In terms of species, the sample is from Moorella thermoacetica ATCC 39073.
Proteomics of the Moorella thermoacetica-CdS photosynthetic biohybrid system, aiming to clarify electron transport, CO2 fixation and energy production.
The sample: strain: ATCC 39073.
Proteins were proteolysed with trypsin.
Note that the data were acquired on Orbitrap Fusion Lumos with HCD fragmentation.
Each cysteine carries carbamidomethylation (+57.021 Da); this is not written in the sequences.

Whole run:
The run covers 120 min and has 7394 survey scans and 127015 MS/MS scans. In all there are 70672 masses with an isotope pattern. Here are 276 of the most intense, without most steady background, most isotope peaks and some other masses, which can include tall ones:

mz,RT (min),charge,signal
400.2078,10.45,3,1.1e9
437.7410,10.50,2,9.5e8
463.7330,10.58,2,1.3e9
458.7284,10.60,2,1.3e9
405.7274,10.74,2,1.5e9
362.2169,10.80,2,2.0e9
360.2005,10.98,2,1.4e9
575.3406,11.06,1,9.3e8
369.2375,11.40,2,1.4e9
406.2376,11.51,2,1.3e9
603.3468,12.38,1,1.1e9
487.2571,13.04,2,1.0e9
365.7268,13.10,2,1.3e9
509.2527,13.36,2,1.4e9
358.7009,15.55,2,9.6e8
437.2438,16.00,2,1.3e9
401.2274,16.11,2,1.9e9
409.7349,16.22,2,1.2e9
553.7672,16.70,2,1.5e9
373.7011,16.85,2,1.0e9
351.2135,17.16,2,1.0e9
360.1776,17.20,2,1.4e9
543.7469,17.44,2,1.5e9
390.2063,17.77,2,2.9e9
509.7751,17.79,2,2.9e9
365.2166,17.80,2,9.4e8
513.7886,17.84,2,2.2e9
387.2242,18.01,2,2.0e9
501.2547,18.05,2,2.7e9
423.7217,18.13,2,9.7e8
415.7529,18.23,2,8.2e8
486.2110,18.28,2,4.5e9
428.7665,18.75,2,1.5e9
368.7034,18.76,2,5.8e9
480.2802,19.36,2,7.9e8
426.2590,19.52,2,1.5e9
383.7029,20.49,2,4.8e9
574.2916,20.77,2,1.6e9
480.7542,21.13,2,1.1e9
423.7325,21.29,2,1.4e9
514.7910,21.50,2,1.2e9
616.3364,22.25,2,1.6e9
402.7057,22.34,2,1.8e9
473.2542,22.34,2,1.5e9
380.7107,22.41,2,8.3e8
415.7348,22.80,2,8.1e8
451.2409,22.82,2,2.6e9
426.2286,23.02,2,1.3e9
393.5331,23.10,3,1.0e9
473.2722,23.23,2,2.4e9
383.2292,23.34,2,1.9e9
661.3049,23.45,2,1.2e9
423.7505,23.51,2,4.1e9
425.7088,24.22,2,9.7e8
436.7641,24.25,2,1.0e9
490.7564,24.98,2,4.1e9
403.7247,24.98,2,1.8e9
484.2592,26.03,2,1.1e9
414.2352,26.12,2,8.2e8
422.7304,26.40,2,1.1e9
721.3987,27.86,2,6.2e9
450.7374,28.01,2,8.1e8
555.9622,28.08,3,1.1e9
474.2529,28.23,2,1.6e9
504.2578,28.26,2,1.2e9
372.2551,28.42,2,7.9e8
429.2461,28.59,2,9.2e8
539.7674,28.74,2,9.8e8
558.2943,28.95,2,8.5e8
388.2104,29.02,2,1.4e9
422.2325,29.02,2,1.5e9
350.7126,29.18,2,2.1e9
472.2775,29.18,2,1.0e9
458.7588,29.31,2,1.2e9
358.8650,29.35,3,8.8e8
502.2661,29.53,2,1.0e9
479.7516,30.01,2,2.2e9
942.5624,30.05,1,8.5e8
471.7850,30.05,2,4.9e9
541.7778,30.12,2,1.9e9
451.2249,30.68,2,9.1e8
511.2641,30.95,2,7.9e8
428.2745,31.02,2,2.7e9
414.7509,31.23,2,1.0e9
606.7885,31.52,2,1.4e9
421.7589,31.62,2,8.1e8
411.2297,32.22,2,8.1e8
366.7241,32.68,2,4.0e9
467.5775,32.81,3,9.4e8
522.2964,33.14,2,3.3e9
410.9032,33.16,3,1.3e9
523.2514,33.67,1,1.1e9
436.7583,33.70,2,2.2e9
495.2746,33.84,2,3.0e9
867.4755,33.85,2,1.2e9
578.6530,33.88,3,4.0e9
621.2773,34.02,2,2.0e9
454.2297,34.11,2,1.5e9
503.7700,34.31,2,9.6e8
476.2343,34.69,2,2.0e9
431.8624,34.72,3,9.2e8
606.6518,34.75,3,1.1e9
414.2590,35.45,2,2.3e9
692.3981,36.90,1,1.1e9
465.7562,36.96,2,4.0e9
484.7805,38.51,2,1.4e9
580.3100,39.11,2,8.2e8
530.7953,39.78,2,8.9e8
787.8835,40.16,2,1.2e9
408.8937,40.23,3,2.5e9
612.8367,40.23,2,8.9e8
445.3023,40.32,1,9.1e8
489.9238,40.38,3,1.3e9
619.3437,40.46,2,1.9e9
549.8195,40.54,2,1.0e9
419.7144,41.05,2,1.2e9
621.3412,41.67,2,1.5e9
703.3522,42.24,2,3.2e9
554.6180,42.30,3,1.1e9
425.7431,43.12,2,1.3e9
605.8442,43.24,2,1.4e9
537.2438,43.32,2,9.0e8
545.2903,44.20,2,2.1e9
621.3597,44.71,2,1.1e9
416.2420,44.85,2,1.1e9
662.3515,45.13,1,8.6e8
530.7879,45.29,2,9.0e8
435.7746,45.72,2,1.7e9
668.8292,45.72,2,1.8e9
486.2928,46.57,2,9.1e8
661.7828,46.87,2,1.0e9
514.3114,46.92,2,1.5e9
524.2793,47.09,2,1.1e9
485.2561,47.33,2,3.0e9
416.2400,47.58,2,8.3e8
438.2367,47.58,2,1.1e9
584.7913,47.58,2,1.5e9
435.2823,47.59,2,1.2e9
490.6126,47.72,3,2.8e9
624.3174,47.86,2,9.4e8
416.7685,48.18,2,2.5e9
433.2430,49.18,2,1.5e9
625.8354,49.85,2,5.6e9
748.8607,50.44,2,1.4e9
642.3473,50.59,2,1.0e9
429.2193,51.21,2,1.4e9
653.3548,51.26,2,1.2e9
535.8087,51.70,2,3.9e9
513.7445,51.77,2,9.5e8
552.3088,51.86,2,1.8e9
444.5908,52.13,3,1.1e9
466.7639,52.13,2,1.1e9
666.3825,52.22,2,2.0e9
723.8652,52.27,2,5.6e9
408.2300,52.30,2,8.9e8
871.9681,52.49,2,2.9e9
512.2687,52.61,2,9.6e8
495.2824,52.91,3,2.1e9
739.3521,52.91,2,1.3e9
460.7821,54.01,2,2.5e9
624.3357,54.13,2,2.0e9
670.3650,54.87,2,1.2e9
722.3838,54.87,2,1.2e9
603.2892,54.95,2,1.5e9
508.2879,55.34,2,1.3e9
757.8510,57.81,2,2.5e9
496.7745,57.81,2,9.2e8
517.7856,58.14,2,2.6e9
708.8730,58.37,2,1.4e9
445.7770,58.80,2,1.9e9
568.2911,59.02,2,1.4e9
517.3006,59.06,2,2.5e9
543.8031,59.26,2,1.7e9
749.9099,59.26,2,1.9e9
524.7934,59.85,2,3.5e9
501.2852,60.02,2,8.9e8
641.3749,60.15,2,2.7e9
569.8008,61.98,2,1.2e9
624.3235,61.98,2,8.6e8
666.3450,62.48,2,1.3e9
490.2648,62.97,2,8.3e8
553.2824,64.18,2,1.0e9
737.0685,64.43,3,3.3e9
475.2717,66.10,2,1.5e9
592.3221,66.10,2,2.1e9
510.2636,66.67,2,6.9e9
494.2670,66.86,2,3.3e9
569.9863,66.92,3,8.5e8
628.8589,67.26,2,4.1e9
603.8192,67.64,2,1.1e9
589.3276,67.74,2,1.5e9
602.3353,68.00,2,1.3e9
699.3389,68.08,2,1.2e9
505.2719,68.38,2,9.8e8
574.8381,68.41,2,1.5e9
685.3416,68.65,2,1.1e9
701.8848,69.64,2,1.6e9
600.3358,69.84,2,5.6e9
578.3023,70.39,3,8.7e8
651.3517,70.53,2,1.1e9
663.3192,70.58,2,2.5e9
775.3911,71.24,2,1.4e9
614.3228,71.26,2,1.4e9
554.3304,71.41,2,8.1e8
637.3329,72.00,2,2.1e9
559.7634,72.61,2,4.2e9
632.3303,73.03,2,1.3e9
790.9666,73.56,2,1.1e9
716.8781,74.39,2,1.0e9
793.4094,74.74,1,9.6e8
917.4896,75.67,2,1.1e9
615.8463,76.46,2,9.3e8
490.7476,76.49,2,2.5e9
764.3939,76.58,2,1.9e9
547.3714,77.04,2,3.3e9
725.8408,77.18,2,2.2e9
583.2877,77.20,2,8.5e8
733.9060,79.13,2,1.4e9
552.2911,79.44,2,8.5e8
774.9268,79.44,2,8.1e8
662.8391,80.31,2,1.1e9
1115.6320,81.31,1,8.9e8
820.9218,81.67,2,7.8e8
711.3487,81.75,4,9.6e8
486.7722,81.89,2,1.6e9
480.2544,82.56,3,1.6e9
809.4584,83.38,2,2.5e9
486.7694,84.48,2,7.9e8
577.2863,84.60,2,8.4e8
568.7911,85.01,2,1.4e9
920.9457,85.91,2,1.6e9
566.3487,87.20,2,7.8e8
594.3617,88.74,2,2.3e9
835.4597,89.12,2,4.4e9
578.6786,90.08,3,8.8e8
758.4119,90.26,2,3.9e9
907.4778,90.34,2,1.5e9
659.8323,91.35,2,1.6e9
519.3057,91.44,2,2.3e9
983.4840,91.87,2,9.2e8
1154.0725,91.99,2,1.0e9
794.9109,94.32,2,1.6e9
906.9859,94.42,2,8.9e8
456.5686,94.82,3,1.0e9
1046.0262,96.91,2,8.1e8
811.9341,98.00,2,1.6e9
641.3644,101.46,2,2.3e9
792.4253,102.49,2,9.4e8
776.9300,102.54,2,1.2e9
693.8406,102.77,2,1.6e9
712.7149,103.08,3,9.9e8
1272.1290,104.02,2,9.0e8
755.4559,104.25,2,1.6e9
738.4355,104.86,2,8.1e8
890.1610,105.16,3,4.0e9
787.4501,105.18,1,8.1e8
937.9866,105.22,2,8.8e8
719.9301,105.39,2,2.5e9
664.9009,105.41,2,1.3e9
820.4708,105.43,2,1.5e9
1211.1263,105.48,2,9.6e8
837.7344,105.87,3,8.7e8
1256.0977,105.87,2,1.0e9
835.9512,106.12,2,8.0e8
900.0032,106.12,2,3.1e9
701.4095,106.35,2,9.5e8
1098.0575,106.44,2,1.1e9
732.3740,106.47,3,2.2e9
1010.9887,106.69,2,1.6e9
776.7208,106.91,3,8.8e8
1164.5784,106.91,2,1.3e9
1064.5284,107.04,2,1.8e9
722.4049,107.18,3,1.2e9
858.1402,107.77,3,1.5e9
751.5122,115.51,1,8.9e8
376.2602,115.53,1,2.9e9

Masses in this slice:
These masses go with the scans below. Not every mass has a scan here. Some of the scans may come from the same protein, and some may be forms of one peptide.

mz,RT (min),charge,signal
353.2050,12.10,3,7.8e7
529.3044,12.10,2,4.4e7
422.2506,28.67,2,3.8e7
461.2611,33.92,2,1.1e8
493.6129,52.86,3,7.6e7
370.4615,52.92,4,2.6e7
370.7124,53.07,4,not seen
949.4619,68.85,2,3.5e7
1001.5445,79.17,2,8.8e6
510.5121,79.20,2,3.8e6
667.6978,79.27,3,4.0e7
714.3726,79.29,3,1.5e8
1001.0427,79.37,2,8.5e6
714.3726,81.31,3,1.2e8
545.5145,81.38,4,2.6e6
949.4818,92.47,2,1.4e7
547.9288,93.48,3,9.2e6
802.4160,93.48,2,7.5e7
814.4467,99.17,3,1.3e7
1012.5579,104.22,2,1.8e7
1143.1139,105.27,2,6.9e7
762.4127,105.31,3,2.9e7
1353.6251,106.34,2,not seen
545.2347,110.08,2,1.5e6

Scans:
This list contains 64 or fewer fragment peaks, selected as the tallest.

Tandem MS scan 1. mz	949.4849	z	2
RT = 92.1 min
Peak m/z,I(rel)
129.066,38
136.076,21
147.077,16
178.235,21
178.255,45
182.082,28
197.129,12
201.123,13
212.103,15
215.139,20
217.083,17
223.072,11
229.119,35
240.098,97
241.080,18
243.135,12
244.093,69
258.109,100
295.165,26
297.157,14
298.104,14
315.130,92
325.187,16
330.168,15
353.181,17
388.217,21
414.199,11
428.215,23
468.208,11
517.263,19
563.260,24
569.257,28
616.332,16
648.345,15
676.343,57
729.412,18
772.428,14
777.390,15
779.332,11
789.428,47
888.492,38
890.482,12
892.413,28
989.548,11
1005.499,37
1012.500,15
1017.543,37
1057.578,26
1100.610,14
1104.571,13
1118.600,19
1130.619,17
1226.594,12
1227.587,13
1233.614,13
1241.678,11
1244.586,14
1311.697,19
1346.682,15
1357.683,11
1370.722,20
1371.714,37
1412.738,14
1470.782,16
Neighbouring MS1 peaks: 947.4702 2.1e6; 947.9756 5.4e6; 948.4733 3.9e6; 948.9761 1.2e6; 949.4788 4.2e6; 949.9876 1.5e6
Match: EQIDTPAQEHLIVELY
Confidence: high
Could also be: none close
Identified fragments: y1 +Y (182.082), y2 +L (295.165), y11 (1311.697), y12 +T (1412.738), b2 +EQ (258.109), b2-H2O (240.098), b2-NH3 (241.080), b3-H2O (353.181), b4-H2O (468.208), b5-H2O (569.257), b11-H2O (1244.586), b12-H2O (1357.683), internal-PAQ (297.157), internal-IDT (330.168), internal-PAQEH (563.260), internal-PAQEHL (676.343), Y immonium (136.076)

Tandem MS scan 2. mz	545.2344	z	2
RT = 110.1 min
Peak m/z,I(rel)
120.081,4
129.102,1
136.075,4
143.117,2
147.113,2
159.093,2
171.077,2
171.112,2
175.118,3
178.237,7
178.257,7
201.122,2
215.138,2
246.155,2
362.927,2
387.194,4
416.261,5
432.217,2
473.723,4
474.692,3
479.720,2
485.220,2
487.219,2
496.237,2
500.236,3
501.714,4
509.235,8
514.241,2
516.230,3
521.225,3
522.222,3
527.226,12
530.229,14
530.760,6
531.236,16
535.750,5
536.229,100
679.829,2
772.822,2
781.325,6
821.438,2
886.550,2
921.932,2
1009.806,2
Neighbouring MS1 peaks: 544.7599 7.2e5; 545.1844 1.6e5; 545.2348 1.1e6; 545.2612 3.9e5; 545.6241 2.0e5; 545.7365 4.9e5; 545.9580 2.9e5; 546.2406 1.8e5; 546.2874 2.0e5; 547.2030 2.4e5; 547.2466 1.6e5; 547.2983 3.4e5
Match: not identified

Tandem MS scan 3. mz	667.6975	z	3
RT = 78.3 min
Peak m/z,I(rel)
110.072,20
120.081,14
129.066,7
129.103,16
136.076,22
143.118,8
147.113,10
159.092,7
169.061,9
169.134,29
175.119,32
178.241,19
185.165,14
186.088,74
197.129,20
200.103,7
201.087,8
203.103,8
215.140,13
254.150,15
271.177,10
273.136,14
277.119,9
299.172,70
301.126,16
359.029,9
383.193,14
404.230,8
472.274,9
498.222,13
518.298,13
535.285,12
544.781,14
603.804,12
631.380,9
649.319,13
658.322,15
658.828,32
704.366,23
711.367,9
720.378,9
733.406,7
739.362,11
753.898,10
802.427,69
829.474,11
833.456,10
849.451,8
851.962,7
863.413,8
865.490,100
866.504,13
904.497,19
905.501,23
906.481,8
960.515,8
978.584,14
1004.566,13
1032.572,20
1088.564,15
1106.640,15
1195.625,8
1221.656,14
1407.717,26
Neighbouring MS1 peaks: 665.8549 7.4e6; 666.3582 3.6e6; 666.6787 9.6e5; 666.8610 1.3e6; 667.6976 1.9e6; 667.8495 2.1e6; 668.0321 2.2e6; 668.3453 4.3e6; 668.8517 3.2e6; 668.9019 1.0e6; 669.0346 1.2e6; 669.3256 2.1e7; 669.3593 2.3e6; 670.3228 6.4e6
Match: ANLVPVGEDQLPHIELTR
Confidence: very high
Could also be: none close
Identified fragments: y1 +R (175.119), y4 +ELT (518.298), y5 +I (631.380), y7 +PH (865.490), y8 +L (978.584), y9 +Q (1106.640), y10 +D (1221.656), y12 +GE (1407.717), y12 2+ (704.366), y13 2+ +V (753.898), y14 2+ +P (802.427), y15 2+ +V (851.962), b2 +AN (186.088), b3 +L (299.172), b2-NH3 (169.061), a3 (271.177), internal-VP-CO (169.134), internal-VP (197.129), internal-LT (215.140), internal-PVG (254.150), internal-PVGE (383.193), internal-PVGED (498.222), H immonium (110.072)

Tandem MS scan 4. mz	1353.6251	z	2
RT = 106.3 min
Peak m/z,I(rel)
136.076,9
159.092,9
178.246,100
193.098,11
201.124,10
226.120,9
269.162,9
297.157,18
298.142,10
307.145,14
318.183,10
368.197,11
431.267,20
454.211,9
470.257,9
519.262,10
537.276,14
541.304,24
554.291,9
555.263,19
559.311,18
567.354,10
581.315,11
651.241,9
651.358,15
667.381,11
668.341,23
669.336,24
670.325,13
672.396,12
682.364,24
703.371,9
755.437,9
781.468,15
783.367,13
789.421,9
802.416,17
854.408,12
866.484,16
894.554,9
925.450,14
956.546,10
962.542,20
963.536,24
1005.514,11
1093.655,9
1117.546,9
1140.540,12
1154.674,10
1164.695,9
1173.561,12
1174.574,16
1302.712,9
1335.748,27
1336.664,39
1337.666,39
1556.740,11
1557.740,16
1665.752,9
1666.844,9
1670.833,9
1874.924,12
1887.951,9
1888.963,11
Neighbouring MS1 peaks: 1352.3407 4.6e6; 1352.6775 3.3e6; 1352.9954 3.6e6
Match: GYTDMTYGFLGYPVSQAADITFCK selected as M+1
Confidence: high
Could also be: none close
Identified fragments: y2 +CK (307.145), y3 +F (454.211), y4 +T (555.263), y5 +I (668.341), y6 +D (783.367), y7 +A (854.408), y8 +A (925.450), y10 +SQ (1140.540), y12 +PV (1336.664), y14 +GY (1556.740), b6-H2O (651.241), a2 (193.098), internal-GFL (318.183), internal-PVSQAA (554.291), Y immonium (136.076), y12 M+1 (1337.666), y14 M+1 (1557.740)

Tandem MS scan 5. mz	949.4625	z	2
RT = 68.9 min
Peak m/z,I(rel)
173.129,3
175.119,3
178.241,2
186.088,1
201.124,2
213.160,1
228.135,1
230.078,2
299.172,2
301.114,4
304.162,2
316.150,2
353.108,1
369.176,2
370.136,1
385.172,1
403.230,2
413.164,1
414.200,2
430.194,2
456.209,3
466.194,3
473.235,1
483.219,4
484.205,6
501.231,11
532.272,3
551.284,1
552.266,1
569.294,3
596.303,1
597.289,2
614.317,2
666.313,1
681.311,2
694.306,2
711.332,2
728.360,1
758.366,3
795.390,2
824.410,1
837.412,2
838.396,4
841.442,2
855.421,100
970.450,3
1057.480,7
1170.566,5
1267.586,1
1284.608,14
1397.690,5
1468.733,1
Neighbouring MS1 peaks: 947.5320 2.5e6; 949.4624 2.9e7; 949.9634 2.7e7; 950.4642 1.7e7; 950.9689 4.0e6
Match: SLDNAINLSDPPEEVER
Confidence: very high
Could also be: none close
Identified fragments: y1 +R (175.119), y2 +E (304.162), y3 +V (403.230), y4 +E (532.272), y6 +PE (758.366), y7 +P (855.421), y8 +D (970.450), y9 +S (1057.480), y10 +L (1170.566), y11 +N (1284.608), y12 +I (1397.690), y13 +A (1468.733), b2 +SL (201.124), b3 +D (316.150), b4 +N (430.194), b5 +A (501.231), b6 +I (614.317), b7 +N (728.360), b8 +L (841.442), y7-H2O (837.412), y7-NH3 (838.396), y11-NH3 (1267.586), b4-NH3 (413.164), b5-H2O (483.219), b5-NH3 (484.205), b6-H2O (596.303), b6-NH3 (597.289), b7-NH3 (711.332), b8-NH3 (824.410), a2 (173.129), a5 (473.235), internal-NA (186.088), internal-IN (228.135), internal-DN (230.078), internal-NAI (299.172), internal-DNA (301.114), internal-LDNA (414.200), internal-PPEEV (552.266), internal-PPEEVE (681.311)

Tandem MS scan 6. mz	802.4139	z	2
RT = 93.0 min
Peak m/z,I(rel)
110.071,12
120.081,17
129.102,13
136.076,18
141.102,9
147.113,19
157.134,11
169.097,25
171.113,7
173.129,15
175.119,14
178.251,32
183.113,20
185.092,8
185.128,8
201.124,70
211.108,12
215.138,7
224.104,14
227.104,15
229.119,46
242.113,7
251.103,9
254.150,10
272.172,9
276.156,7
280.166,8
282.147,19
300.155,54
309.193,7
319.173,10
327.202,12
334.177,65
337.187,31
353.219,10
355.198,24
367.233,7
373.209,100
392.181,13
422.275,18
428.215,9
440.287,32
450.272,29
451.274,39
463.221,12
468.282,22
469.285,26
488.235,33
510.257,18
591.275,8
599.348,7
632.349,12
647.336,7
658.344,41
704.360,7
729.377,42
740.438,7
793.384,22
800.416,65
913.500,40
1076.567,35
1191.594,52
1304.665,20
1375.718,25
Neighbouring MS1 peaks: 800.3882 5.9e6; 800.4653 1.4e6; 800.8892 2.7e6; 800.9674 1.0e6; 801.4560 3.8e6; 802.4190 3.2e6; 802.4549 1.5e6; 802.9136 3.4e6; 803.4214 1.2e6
Match: EVALDYLAAGIDPEK
Confidence: very high
Could also be: none close
Identified fragments: y1 +K (147.113), y2 +E (276.156), y3 +P (373.209), y4 +D (488.235), y6 +GI (658.344), y7 +A (729.377), y8 +A (800.416), y9 +L (913.500), y10 +Y (1076.567), y11 +D (1191.594), y12 +L (1304.665), y13 +A (1375.718), b2 +EV (229.119), b3 +A (300.155), y1-H2O (129.102), y3-H2O (355.198), b2-H2O (211.108), b3-H2O (282.147), b5-H2O (510.257), a2 (201.124), internal-AL-CO (157.134), internal-VA (171.113), internal-AL (185.128), internal-PE (227.104), internal-LDY (392.181), internal-ALDY (463.221), Y immonium (136.076)

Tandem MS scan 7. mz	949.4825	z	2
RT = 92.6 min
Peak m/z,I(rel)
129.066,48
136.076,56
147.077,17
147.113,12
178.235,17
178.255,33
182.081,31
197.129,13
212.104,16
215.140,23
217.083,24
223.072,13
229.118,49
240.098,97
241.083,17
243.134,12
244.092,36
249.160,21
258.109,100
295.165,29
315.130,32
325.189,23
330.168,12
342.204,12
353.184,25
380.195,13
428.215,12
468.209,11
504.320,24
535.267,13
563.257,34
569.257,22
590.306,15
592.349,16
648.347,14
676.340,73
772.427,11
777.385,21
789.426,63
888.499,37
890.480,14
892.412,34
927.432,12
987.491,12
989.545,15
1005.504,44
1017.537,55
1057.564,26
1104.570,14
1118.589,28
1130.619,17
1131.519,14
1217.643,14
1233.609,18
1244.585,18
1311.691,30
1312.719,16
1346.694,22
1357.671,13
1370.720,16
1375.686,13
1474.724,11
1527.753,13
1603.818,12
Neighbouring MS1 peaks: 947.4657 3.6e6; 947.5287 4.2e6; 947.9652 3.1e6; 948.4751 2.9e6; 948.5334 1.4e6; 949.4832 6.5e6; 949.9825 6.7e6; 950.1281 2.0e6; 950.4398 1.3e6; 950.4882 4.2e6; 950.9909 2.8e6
The same precursor as scan 1. Shared peaks include that scan's b2, y1, y2 and y11.
Match: EQIDTPAQEHLIVELY
Confidence: high
Could also be: none close
Identified fragments: y1 +Y (182.081), y2 +L (295.165), y11 (1311.691), y13 +DT (1527.753), b2 +EQ (258.109), b12 (1375.686), b14 +VE (1603.818), b2-H2O (240.098), b2-NH3 (241.083), b3-H2O (353.184), b4-H2O (468.209), b5-H2O (569.257), b10-H2O (1131.519), b11-H2O (1244.585), b12-H2O (1357.671), internal-IDT (330.168), internal-IVE (342.204), internal-EHL (380.195), internal-PAQEH (563.257), internal-PAQEHL (676.340), Y immonium (136.076)

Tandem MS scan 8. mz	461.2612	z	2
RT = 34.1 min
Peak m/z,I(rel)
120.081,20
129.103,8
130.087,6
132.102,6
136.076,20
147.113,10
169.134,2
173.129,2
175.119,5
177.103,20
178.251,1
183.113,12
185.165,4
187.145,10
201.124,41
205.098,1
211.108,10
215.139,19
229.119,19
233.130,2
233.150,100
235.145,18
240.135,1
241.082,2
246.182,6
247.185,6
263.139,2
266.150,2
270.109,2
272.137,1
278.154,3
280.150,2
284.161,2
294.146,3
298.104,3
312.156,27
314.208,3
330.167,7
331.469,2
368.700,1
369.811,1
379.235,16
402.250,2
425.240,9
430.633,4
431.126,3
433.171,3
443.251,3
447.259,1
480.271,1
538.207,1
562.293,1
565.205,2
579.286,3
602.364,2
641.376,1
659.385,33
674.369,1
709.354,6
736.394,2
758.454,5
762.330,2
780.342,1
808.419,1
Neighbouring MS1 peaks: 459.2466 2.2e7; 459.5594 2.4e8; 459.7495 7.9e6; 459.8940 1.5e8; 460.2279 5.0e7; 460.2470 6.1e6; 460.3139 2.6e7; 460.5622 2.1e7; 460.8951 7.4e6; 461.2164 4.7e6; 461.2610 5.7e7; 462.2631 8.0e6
Match: YVGSLINR
Confidence: moderate
Could also be: none close
Identified fragments: y1 +R (175.119), y3 +IN (402.250), y5 +SL (602.364), y6 +G (659.385), y7 +V (758.454), b2 +YV (263.139), y2-NH3 (272.137), y6-H2O (641.376), a2 (235.145), Y immonium (136.076)

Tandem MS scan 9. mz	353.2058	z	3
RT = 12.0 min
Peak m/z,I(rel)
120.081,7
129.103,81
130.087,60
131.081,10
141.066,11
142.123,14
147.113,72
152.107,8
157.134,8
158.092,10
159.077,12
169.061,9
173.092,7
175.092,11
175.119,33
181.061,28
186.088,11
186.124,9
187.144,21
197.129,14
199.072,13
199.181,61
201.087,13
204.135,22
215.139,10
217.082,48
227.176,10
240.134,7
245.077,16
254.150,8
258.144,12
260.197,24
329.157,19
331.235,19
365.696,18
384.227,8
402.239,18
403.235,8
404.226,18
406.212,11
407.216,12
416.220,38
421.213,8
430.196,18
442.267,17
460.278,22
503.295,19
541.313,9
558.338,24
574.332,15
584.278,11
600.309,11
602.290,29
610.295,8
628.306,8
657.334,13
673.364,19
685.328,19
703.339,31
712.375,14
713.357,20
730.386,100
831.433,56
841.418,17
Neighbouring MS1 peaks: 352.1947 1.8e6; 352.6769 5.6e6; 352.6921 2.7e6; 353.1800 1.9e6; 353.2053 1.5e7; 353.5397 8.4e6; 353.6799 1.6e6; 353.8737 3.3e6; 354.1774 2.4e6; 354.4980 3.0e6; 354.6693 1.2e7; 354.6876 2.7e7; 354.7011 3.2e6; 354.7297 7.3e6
Match: ILTGDRPTGK
Confidence: very high
Could also be: none close
Identified fragments: y1 +K (147.113), y2 +G (204.135), y4 +PT (402.239), y5 +R (558.338), y6 +D (673.364), y7 +G (730.386), y7 2+ (365.696), y8 +T (831.433), y8 2+ (416.220), b2 +IL (227.176), y1-H2O (129.103), y1-NH3 (130.087), y2-H2O (186.124), y4-H2O (384.227), y5-NH3 (541.313), y7-H2O (712.375), y7-NH3 (713.357), y8-H2O 2+ (407.216), a2 (199.181), internal-TG-CO (131.081), internal-TG-H2O (141.066), internal-TG (159.077), internal-LT-CO (187.144), internal-LT-H2O (197.129), internal-LT (215.139), internal-GDR (329.157)

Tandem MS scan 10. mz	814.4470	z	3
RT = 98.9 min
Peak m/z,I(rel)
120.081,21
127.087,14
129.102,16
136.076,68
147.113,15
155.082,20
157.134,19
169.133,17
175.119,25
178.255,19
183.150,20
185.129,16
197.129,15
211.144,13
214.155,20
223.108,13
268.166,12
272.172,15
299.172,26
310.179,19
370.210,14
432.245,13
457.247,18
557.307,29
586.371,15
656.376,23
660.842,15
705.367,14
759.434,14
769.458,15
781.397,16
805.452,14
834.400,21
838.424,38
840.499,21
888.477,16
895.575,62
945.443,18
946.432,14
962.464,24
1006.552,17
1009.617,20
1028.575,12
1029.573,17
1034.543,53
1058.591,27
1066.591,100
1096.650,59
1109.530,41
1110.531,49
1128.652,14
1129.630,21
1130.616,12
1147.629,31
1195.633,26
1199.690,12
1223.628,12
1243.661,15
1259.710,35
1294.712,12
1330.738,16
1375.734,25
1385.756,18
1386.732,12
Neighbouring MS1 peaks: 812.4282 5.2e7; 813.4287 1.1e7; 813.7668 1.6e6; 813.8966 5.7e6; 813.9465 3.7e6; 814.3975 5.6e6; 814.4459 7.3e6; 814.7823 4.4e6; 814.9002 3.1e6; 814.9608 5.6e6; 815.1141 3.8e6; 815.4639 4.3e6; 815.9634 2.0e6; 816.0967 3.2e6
Match: RFNSLYGPVLVEPEALVGEVPR
Confidence: very high
Could also be: none close
Identified fragments: y1 +R (175.119), y2 +P (272.172), y5 +GEV (557.307), y6 +V (656.376), y7 +L (769.458), y8 +A (840.499), y10 +PE (1066.591), y11 +E (1195.633), y12 +V (1294.712), b6 (781.397), b7 +G (838.424), b9 +PV (1034.543), b10 +L (1147.629), b12 +VE (1375.734), b10-H2O (1129.630), b10-NH3 (1130.616), a9 (1006.552), F immonium (120.081), Y immonium (136.076)
Probably mixed in: AINAYSNPLVLIAGGR/2 at m/z 814.96, with b2 (185.129), b3 (299.172), b4 (370.210), y6 (586.371), y9 (895.575), y10 (1009.617), y11 (1096.650), y12 (1259.710)

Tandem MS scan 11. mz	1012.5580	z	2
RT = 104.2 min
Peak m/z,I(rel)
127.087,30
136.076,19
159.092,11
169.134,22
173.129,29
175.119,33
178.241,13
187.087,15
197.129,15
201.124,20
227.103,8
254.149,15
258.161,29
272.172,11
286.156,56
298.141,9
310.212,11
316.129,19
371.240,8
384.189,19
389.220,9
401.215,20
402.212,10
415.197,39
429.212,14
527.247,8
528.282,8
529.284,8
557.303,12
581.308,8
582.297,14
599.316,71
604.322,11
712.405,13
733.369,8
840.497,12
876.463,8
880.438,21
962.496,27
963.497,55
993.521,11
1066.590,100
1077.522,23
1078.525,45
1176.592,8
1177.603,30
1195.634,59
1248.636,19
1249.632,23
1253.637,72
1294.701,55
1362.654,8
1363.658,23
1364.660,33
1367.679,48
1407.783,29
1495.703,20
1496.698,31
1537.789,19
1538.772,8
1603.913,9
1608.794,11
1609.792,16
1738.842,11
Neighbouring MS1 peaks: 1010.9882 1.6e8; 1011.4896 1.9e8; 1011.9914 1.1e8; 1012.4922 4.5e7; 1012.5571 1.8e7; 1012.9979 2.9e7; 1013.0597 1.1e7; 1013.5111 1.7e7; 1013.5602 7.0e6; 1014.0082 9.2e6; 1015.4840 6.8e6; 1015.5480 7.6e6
Relative to scan 10, the neutral mass is about 417.22 Da lighter. The peaks in common include that scan's y1, y2, y5, y8, y10, y11 and y12.
Match: SLYGPVLVEPEALVGEVPR
Confidence: very high
Could also be: none close
Identified fragments: y1 +R (175.119), y2 +P (272.172), y3 +V (371.240), y5 +GE (557.303), y8 +ALV (840.497), y10 +PE (1066.590), y11 +E (1195.634), y12 +V (1294.701), y13 +L (1407.783), y15 +PV (1603.913), b2 +SL (201.124), b6-H2O (599.316), b7-H2O (712.405), a2 (173.129), internal-GPV (254.149), internal-PEA (298.141), internal-PVL (310.212), Y immonium (136.076)

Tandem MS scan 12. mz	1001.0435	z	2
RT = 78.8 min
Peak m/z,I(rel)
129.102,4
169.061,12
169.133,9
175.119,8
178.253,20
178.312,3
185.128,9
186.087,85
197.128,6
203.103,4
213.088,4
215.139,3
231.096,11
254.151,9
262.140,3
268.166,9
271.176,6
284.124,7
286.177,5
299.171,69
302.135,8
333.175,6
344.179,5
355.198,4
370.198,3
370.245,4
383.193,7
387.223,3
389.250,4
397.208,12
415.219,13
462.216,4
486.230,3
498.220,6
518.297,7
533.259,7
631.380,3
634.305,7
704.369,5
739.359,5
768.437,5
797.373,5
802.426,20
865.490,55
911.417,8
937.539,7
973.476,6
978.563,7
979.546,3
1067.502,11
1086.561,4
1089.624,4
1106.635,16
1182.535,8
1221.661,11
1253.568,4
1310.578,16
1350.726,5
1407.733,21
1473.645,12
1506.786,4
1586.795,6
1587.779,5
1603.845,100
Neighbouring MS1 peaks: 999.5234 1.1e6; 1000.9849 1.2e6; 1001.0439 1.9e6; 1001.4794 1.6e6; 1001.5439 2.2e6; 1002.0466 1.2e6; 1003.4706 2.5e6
Same neutral mass as scan 3, at another charge. The peaks in common include that scan's y4, y5, y7, y9, y10, y12, y12 2+ and y14 2+.
Match: ANLVPVGEDQLPHIELTR
Confidence: very high
Could also be: none close
Identified fragments: y1 +R (175.119), y3 +LT (389.250), y4 +E (518.297), y5 +I (631.380), y6 +H (768.437), y7 +P (865.490), y9 +QL (1106.635), y10 +D (1221.661), y12 +GE (1407.733), y12 2+ (704.369), y13 +V (1506.786), y14 +P (1603.845), y14 2+ (802.426), b2 +AN (186.087), b3 +L (299.171), b2-NH3 (169.061), a3 (271.176), internal-VP-CO (169.133), internal-VP (197.128), internal-LT (215.139), internal-PVG (254.151), internal-ELT (344.179), internal-PVGE (383.193), internal-PVGED (498.220)
Probably mixed in: IATEIYGADGVNYTAEADK/2 at m/z 1000.98, with b2 (185.128), y2 (262.140), b3 (286.177), y3 (333.175), b4 (415.219), y5 (533.259), y6 (634.305), y7 (797.373), y8 (911.417), y10 (1067.502), y11 (1182.535), y12 (1253.568), y14 (1473.645)

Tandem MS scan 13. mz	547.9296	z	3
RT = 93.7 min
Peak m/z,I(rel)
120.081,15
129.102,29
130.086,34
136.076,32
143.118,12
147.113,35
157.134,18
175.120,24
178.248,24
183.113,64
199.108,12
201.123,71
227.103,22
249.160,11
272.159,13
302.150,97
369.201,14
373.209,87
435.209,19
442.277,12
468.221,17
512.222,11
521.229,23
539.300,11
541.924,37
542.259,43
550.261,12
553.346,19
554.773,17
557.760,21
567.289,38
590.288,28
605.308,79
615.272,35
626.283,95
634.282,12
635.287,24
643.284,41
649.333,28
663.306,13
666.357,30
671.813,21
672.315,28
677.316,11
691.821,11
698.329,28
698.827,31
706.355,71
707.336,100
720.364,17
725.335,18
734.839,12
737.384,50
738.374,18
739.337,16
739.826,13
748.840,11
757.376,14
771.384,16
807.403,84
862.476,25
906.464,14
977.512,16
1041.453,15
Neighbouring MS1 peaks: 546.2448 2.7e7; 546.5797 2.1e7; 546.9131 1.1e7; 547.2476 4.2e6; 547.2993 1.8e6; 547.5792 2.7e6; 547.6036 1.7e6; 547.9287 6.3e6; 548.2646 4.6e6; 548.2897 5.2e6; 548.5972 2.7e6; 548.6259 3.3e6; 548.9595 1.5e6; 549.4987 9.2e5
Match: unassigned

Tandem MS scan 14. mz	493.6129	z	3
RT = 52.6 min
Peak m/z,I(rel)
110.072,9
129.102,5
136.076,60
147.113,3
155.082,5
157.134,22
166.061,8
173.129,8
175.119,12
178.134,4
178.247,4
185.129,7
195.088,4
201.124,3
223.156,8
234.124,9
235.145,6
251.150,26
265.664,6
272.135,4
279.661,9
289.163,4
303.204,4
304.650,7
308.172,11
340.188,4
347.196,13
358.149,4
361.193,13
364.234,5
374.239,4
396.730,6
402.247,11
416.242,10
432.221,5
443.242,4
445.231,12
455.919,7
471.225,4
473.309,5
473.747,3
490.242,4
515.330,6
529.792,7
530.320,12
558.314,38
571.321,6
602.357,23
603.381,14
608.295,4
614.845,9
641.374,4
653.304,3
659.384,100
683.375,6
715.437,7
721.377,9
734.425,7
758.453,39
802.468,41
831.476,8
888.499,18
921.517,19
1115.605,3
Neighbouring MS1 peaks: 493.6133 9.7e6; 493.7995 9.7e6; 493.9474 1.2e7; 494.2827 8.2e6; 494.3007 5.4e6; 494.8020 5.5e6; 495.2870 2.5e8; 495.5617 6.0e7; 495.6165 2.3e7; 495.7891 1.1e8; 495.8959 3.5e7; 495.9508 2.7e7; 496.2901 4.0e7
Match: LHLGHYVGSLINR
Confidence: very high
Could also be: none close
Identified fragments: y1 +R (175.119), y2 +N (289.163), y3 +I (402.247), y4 +L (515.330), y5 +S (602.357), y6 +G (659.384), y7 +V (758.453), y8 +Y (921.517), y9 2+ +H (529.792), y10 +G (1115.605), y11 2+ +L (614.845), y12 2+ +H (683.375), y12 3+ (455.919), b2 +LH (251.150), b3 +L (364.234), b5 +GH (558.314), b5 2+ (279.661), b6 +Y (721.377), b6 2+ (361.193), y2-NH3 (272.135), y6-H2O (641.374), b9-H2O 2+ (473.747), a2 (223.156), a5 (530.320), internal-SL-CO (173.129), internal-GH (195.088), internal-SL (201.124), internal-HLG (308.172), internal-GHY (358.149), internal-HLGH (445.231), H immonium (110.072), Y immonium (136.076)
Probably mixed in: ALSLEVAGVK/2 at m/z 493.80, with y1 (147.113), b2 (185.129), y3 (303.204), y4 (374.239), y5 (473.309), y7 (715.437), y8 (802.468)

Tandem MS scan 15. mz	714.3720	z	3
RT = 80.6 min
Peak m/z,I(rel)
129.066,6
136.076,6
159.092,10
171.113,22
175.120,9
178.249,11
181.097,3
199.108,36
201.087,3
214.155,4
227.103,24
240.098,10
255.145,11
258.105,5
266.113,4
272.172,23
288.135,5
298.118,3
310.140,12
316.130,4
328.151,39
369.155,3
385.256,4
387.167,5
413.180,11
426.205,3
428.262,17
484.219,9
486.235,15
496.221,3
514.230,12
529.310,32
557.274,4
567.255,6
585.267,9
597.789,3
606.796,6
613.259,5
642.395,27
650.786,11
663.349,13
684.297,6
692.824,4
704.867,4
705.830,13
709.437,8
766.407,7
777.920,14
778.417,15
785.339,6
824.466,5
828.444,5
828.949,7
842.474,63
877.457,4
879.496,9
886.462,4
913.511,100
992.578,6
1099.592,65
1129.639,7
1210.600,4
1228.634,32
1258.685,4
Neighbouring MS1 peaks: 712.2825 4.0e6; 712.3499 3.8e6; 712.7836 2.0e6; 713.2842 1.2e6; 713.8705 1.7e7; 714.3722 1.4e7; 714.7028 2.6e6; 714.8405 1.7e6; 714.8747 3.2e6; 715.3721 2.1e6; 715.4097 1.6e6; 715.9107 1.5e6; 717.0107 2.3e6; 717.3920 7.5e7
Match: EQIDTPAQEHLIVELYSR
Confidence: high
Could also be: none close
Identified fragments: y1 +R (175.120), y6 (766.407), y7 +I (879.496), y8 +L (992.578), y9 +H (1129.639), y10 +E (1258.685), y13 2+ +PAQ (777.920), y14 2+ +T (828.444), b2-H2O (240.098), Y immonium (136.076), y13 2+ M+1 (778.417), y14 2+ M+1 (828.949)
Probably mixed in: TPEWAEAITGVPR/2 at m/z 713.87, with b2 (199.108), y2 (272.172), b3 (328.151), y4 (428.262), b4 (514.230), y5 (529.310), b5 (585.267), y6 (642.395), y8 (842.474), y9 (913.511), y10 (1099.592), y11 (1228.634)

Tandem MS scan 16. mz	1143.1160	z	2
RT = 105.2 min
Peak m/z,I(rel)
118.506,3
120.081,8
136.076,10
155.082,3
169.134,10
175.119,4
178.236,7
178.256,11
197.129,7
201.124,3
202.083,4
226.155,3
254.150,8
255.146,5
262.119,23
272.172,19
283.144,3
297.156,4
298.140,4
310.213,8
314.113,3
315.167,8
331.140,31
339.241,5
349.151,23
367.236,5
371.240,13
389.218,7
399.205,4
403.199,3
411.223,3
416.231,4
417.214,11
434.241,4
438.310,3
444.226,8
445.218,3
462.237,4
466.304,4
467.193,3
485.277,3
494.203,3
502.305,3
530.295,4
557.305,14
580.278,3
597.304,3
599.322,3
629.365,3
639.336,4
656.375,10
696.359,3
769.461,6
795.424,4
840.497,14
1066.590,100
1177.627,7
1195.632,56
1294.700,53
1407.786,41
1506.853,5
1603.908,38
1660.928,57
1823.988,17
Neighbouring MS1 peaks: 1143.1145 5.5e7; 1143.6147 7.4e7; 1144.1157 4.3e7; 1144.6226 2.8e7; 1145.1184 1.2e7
Relative to scan 10, the neutral mass is about 156.10 Da lighter. The peaks in common include scan 10's y2, y5, y6, y7, y8, y10, y11 and y12.
Match: FNSLYGPVLVEPEALVGEVPR
Confidence: very high
Could also be: none close
Identified fragments: y1 +R (175.119), y2 +P (272.172), y3 +V (371.240), y5 +GE (557.305), y6 +V (656.375), y7 +L (769.461), y8 +A (840.497), y10 +PE (1066.590), y11 +E (1195.632), y12 +V (1294.700), y13 +L (1407.786), y14 +V (1506.853), y15 +P (1603.908), y16 +G (1660.928), y17 +Y (1823.988), b2 +FN (262.119), b3 +S (349.151), b4 +L (462.237), y2-NH3 (255.146), y11-H2O (1177.627), b3-H2O (331.140), b4-H2O (444.226), a4 (434.241), internal-GP (155.082), internal-PV-CO (169.134), internal-PV (197.129), internal-SL (201.124), internal-NS (202.083), internal-GPV (254.150), internal-NSL-H2O (297.156), internal-PEA (298.140), internal-PVL (310.213), internal-NSL (315.167), internal-GPVL (367.236), internal-PEAL (411.223), internal-YGPV (417.214), F immonium (120.081), Y immonium (136.076)

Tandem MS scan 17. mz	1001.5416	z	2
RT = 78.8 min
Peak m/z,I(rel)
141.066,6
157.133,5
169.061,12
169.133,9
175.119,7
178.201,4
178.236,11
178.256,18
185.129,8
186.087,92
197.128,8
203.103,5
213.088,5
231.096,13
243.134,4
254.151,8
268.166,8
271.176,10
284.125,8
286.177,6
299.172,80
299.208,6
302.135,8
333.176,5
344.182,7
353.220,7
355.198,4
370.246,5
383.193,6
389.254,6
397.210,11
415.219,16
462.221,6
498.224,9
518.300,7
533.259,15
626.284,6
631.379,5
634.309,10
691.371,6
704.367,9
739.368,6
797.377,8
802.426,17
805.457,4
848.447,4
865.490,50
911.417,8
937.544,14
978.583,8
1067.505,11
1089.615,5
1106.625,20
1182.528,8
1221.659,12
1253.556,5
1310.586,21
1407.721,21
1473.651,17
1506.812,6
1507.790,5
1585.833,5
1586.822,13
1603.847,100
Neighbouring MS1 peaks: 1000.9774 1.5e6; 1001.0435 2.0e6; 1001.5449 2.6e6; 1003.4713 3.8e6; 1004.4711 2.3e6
Match: ANLVPVGEDQLPHIELTR selected as M+1
Confidence: very high
Could also be: none close
Identified fragments: y1 +R (175.119), y3 +LT (389.254), y4 +E (518.300), y5 +I (631.379), y7 +PH (865.490), y8 +L (978.583), y9 +Q (1106.625), y10 +D (1221.659), y12 +GE (1407.721), y12 2+ (704.367), y14 +PV (1603.847), y14 2+ (802.426), b2 +AN (186.087), b3 +L (299.172), y9-NH3 (1089.615), y14-H2O (1585.833), y14-NH3 (1586.822), b2-NH3 (169.061), a3 (271.176), internal-VP-CO (169.133), internal-VP (197.128), internal-IE (243.134), internal-PVG (254.151), internal-ELT (344.182), internal-VPVG (353.220), internal-PVGE (383.193), internal-PVGED (498.224)

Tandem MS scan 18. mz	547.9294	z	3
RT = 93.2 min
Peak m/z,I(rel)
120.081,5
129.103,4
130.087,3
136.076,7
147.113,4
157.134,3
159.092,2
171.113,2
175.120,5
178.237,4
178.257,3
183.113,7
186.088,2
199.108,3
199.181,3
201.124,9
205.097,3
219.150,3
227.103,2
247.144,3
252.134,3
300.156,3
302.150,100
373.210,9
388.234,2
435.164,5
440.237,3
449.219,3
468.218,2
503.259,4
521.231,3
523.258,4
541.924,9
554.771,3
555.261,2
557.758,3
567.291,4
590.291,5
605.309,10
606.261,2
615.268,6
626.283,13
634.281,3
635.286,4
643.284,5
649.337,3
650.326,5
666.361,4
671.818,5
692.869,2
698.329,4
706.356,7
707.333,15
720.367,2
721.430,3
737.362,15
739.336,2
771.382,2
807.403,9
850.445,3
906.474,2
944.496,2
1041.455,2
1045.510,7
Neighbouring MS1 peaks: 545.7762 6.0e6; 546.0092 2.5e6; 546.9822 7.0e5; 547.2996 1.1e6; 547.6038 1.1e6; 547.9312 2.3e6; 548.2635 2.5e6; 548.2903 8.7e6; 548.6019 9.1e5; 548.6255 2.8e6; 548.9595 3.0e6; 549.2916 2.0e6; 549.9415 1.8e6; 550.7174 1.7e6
Match: EVALDYLAAGIDPEK + a calcium ion in place of two protons (+37.947 Da) (site open)
Confidence: very low
Could also be: none close
Identified fragments: y1 +K (147.113), y3 +PE (373.210), y11 2+ (615.268), y12 2+ +L (671.818), y13 2+ +A (707.333), b3 +EVA (300.156), b10 (1041.455), y1-H2O (129.103), y1-NH3 (130.087), y11-H2O 2+ (606.261), y13-H2O 2+ (698.329), a2 (201.124), precursor-H2O 3+ (541.924), Y immonium (136.076)

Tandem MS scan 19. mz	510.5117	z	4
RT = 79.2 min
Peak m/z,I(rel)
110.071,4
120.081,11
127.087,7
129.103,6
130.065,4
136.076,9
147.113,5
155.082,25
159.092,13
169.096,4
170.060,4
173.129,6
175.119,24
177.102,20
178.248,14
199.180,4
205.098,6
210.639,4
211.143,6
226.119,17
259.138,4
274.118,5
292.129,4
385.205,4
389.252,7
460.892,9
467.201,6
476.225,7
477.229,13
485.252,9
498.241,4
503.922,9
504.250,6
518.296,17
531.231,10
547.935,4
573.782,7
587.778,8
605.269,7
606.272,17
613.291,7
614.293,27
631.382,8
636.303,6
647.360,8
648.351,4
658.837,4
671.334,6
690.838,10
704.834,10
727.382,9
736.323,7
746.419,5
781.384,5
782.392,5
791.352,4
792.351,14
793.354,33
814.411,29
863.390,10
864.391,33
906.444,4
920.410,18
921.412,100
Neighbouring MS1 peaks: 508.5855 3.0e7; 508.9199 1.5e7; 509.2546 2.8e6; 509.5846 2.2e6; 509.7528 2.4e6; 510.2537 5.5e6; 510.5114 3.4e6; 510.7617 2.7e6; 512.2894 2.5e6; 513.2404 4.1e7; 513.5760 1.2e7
Match: ANLVPVGEDQLPHIELTR plus a calcium ion in place of two protons (+37.947 Da), site not determined
Confidence: low
Could also be: none close
Identified fragments: y1 +R (175.119), y3 +LT (389.252), y4 +E (518.296), y5 +I (631.382), y14 3+ (547.935), b13 2+ (704.834), y2-NH3 (259.138), H immonium (110.071)

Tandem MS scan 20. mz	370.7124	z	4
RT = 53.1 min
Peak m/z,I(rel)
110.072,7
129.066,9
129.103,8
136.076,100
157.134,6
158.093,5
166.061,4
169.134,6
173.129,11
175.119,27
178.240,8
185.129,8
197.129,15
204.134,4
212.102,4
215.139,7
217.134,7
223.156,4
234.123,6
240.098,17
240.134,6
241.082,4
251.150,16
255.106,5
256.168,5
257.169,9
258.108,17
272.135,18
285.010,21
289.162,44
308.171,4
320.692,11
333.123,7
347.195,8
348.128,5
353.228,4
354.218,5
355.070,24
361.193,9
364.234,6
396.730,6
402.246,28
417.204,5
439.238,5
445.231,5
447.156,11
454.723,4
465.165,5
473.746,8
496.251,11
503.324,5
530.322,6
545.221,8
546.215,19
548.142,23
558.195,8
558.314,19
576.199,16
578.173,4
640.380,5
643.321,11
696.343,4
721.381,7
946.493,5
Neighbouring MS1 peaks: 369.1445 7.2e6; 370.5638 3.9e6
Match: LHLGHYVGSLINR selected as M+1
Confidence: very high
Could also be: none close
Identified fragments: y1 +R (175.119), y2 +N (289.162), y3 +I (402.246), b2 +LH (251.150), b3 +L (364.234), b5 +GH (558.314), b6 +Y (721.381), b6 2+ (361.193), b8 2+ +VG (439.238), y1-NH3 (158.093), y2-NH3 (272.135), b9-H2O (946.493), b9-H2O 2+ (473.746), a2 (223.156), a5 (530.322), internal-HLG (308.171), internal-HLGH (445.231), H immonium (110.072), Y immonium (136.076)

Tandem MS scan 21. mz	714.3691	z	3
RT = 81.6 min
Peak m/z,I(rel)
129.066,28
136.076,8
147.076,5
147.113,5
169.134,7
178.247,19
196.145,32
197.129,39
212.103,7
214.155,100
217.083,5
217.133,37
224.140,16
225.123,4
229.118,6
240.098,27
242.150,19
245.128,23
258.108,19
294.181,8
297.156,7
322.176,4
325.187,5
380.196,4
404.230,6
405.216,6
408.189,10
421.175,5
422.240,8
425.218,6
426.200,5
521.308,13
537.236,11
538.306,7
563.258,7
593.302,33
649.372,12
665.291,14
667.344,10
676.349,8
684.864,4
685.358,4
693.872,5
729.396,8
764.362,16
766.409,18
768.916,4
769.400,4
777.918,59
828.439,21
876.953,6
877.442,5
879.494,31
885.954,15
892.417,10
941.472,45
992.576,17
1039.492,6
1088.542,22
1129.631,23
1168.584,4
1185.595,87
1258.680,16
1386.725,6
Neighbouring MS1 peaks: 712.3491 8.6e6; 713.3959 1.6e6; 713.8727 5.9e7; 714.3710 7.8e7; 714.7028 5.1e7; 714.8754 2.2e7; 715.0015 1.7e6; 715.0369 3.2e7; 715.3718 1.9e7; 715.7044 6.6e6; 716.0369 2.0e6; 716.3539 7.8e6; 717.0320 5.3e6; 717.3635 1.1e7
The same precursor as scan 15. Recurring here: that scan's y6, y7, y8, y9, y10, y13 2+ and y14 2+.
Match: EQIDTPAQEHLIVELYSR
Confidence: very high
Could also be: none close
Identified fragments: y3 +YSR (425.218), y4 +L (538.306), y5 +E (667.344), y6 +V (766.409), y7 +I (879.494), y8 +L (992.576), y9 +H (1129.631), y10 +E (1258.680), y11 +Q (1386.725), y11 2+ (693.872), y12 2+ +A (729.396), y13 2+ +P (777.918), y14 2+ +T (828.439), y15 2+ +D (885.954), b2 +EQ (258.108), y2-NH3 (245.128), y3-NH3 (408.189), y11-H2O 2+ (684.864), y11-NH3 2+ (685.358), y13-H2O 2+ (768.916), y13-NH3 2+ (769.400), y15-H2O 2+ (876.953), y15-NH3 2+ (877.442), b2-H2O (240.098), internal-PAQ (297.156), internal-EHL (380.196), internal-PAQE (426.200), internal-PAQEH (563.258), Y immonium (136.076)
Probably mixed in: QIPFYEQVQFK/2 at m/z 713.87, with y1 (147.113), b2 (242.150), y2 (294.181), y3 (422.240), y4 (521.308), y7 (941.472), y8 (1088.542), y9 (1185.595)

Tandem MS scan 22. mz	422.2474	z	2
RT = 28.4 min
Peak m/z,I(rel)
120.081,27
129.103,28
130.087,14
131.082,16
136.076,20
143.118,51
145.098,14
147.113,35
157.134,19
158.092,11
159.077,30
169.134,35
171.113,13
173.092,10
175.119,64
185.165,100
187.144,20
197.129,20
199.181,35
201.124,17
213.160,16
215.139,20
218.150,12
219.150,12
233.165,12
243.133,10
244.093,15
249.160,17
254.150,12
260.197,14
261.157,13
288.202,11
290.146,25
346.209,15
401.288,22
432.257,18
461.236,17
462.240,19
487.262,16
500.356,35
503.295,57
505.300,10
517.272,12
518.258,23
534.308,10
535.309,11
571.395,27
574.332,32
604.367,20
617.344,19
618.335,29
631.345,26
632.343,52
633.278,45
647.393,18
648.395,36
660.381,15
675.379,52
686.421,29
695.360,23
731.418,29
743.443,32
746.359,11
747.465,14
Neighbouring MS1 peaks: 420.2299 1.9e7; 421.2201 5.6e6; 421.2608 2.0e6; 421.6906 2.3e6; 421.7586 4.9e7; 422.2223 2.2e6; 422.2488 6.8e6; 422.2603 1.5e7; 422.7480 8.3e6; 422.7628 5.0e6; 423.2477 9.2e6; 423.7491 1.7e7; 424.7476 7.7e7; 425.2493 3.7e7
Match: LVGLDGAAK
Confidence: high
Could also be: none close
Identified fragments: y1 +K (147.113), y2 +A (218.150), y4 +GA (346.209), y5 +D (461.236), y7 +GL (631.345), b2 +LV (213.160), y1-H2O (129.103), y1-NH3 (130.087), y2-NH3 (201.124), a2 (185.165)
Probably mixed in: GITAASLGR/2 at m/z 423.25, with b2 (171.113), y1 (175.119), y4 (432.257), y5 (503.295), y6 (574.332), y7 (675.379)

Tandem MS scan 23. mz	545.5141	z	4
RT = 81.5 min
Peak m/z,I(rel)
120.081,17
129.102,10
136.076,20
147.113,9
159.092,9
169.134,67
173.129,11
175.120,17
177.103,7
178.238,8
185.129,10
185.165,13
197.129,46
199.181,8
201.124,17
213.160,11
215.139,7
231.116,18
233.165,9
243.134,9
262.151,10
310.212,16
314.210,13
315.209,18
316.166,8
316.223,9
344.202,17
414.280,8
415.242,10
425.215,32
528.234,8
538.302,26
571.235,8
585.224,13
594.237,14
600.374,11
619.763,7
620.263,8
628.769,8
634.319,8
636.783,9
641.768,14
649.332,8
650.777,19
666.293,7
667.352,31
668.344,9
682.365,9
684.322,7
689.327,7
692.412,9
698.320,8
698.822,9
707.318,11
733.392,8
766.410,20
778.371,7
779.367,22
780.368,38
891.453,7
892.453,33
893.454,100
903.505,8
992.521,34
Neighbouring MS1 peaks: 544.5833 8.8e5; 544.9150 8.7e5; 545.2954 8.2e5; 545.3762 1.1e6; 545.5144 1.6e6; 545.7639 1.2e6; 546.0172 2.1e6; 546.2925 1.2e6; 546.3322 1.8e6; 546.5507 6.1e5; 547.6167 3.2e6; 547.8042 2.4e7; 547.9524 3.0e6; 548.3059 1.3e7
Against scan 21, the neutral mass is about 37.94 Da heavier. The peaks in common include scan 21's y3, y4, y5 and y6.
Match: EQIDTPAQEHLIVELYSR with a calcium ion in place of two protons (+37.947 Da); the site is not settled
Confidence: high
Could also be: none close
Identified fragments: y1 +R (175.120), y2 +S (262.151), y3 +Y (425.215), y4 +L (538.302), y5 +E (667.352), y6 +V (766.410), b6 (684.322), b10 2+ (594.237), b11 2+ +L (650.777), b12 2+ +I (707.318), y5-H2O (649.332), b10-H2O 2+ (585.224), b11-H2O 2+ (641.768), b12-H2O 2+ (698.320), Y immonium (136.076), b12-H2O 2+ M+1 (698.822)

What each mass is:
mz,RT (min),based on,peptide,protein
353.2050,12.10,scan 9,ILTGDRPTGK,trpS
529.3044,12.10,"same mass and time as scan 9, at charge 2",ILTGDRPTGK,trpS
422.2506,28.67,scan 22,LVGLDGAAK,trpS
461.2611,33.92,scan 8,YVGSLINR (uncertain),"trpS, if the peptide is right"
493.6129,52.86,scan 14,LHLGHYVGSLINR,trpS
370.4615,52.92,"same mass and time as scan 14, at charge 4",LHLGHYVGSLINR,trpS
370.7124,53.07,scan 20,LHLGHYVGSLINR selected as M+1,trpS
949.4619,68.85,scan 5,SLDNAINLSDPPEEVER,trpS
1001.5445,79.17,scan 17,ANLVPVGEDQLPHIELTR selected as M+1,trpS
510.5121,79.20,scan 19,ANLVPVGEDQLPHIELTR + a calcium ion in place of two protons (+37.947 Da) (site open) (only a guess),"trpS, if the peptide is right"
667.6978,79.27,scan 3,ANLVPVGEDQLPHIELTR,trpS
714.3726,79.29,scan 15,EQIDTPAQEHLIVELYSR,rpsD
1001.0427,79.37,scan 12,ANLVPVGEDQLPHIELTR,trpS
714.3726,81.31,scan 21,EQIDTPAQEHLIVELYSR,rpsD
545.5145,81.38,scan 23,EQIDTPAQEHLIVELYSR with a calcium ion in place of two protons (+37.947 Da) (unlocalised),rpsD
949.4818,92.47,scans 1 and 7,EQIDTPAQEHLIVELY,rpsD
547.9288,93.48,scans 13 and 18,"EVALDYLAAGIDPEK, carrying a calcium ion in place of two protons (+37.947 Da) at an undetermined site (only a guess)","trpS, if the peptide is right"
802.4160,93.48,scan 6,EVALDYLAAGIDPEK,trpS
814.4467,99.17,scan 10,RFNSLYGPVLVEPEALVGEVPR,trpS
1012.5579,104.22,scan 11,SLYGPVLVEPEALVGEVPR,trpS
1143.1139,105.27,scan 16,FNSLYGPVLVEPEALVGEVPR,trpS
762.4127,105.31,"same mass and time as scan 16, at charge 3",FNSLYGPVLVEPEALVGEVPR,trpS
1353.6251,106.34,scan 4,GYTDMTYGFLGYPVSQAADITFCK selected as M+1,trpS
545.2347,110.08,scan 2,unassigned,-

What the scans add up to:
- Scans 1, 7, 15, 21 and 23: 2 peptides of Small ribosomal subunit protein uS4 (rpsD, Q2RFS5). These scans cover residues 191-208 of its 208 residues.
- Scans 3, 4, 5, 6, 9, 10, 11, 12, 14, 16, 17, 20 and 22: 10 peptides of Tryptophan--tRNA ligase (trpS, Q2RH70). These scans cover residues 12-34, 69-83, 125-166, 171-201 and 205-221 of its 337 residues. Scans 8, 18 and 19 may belong here too.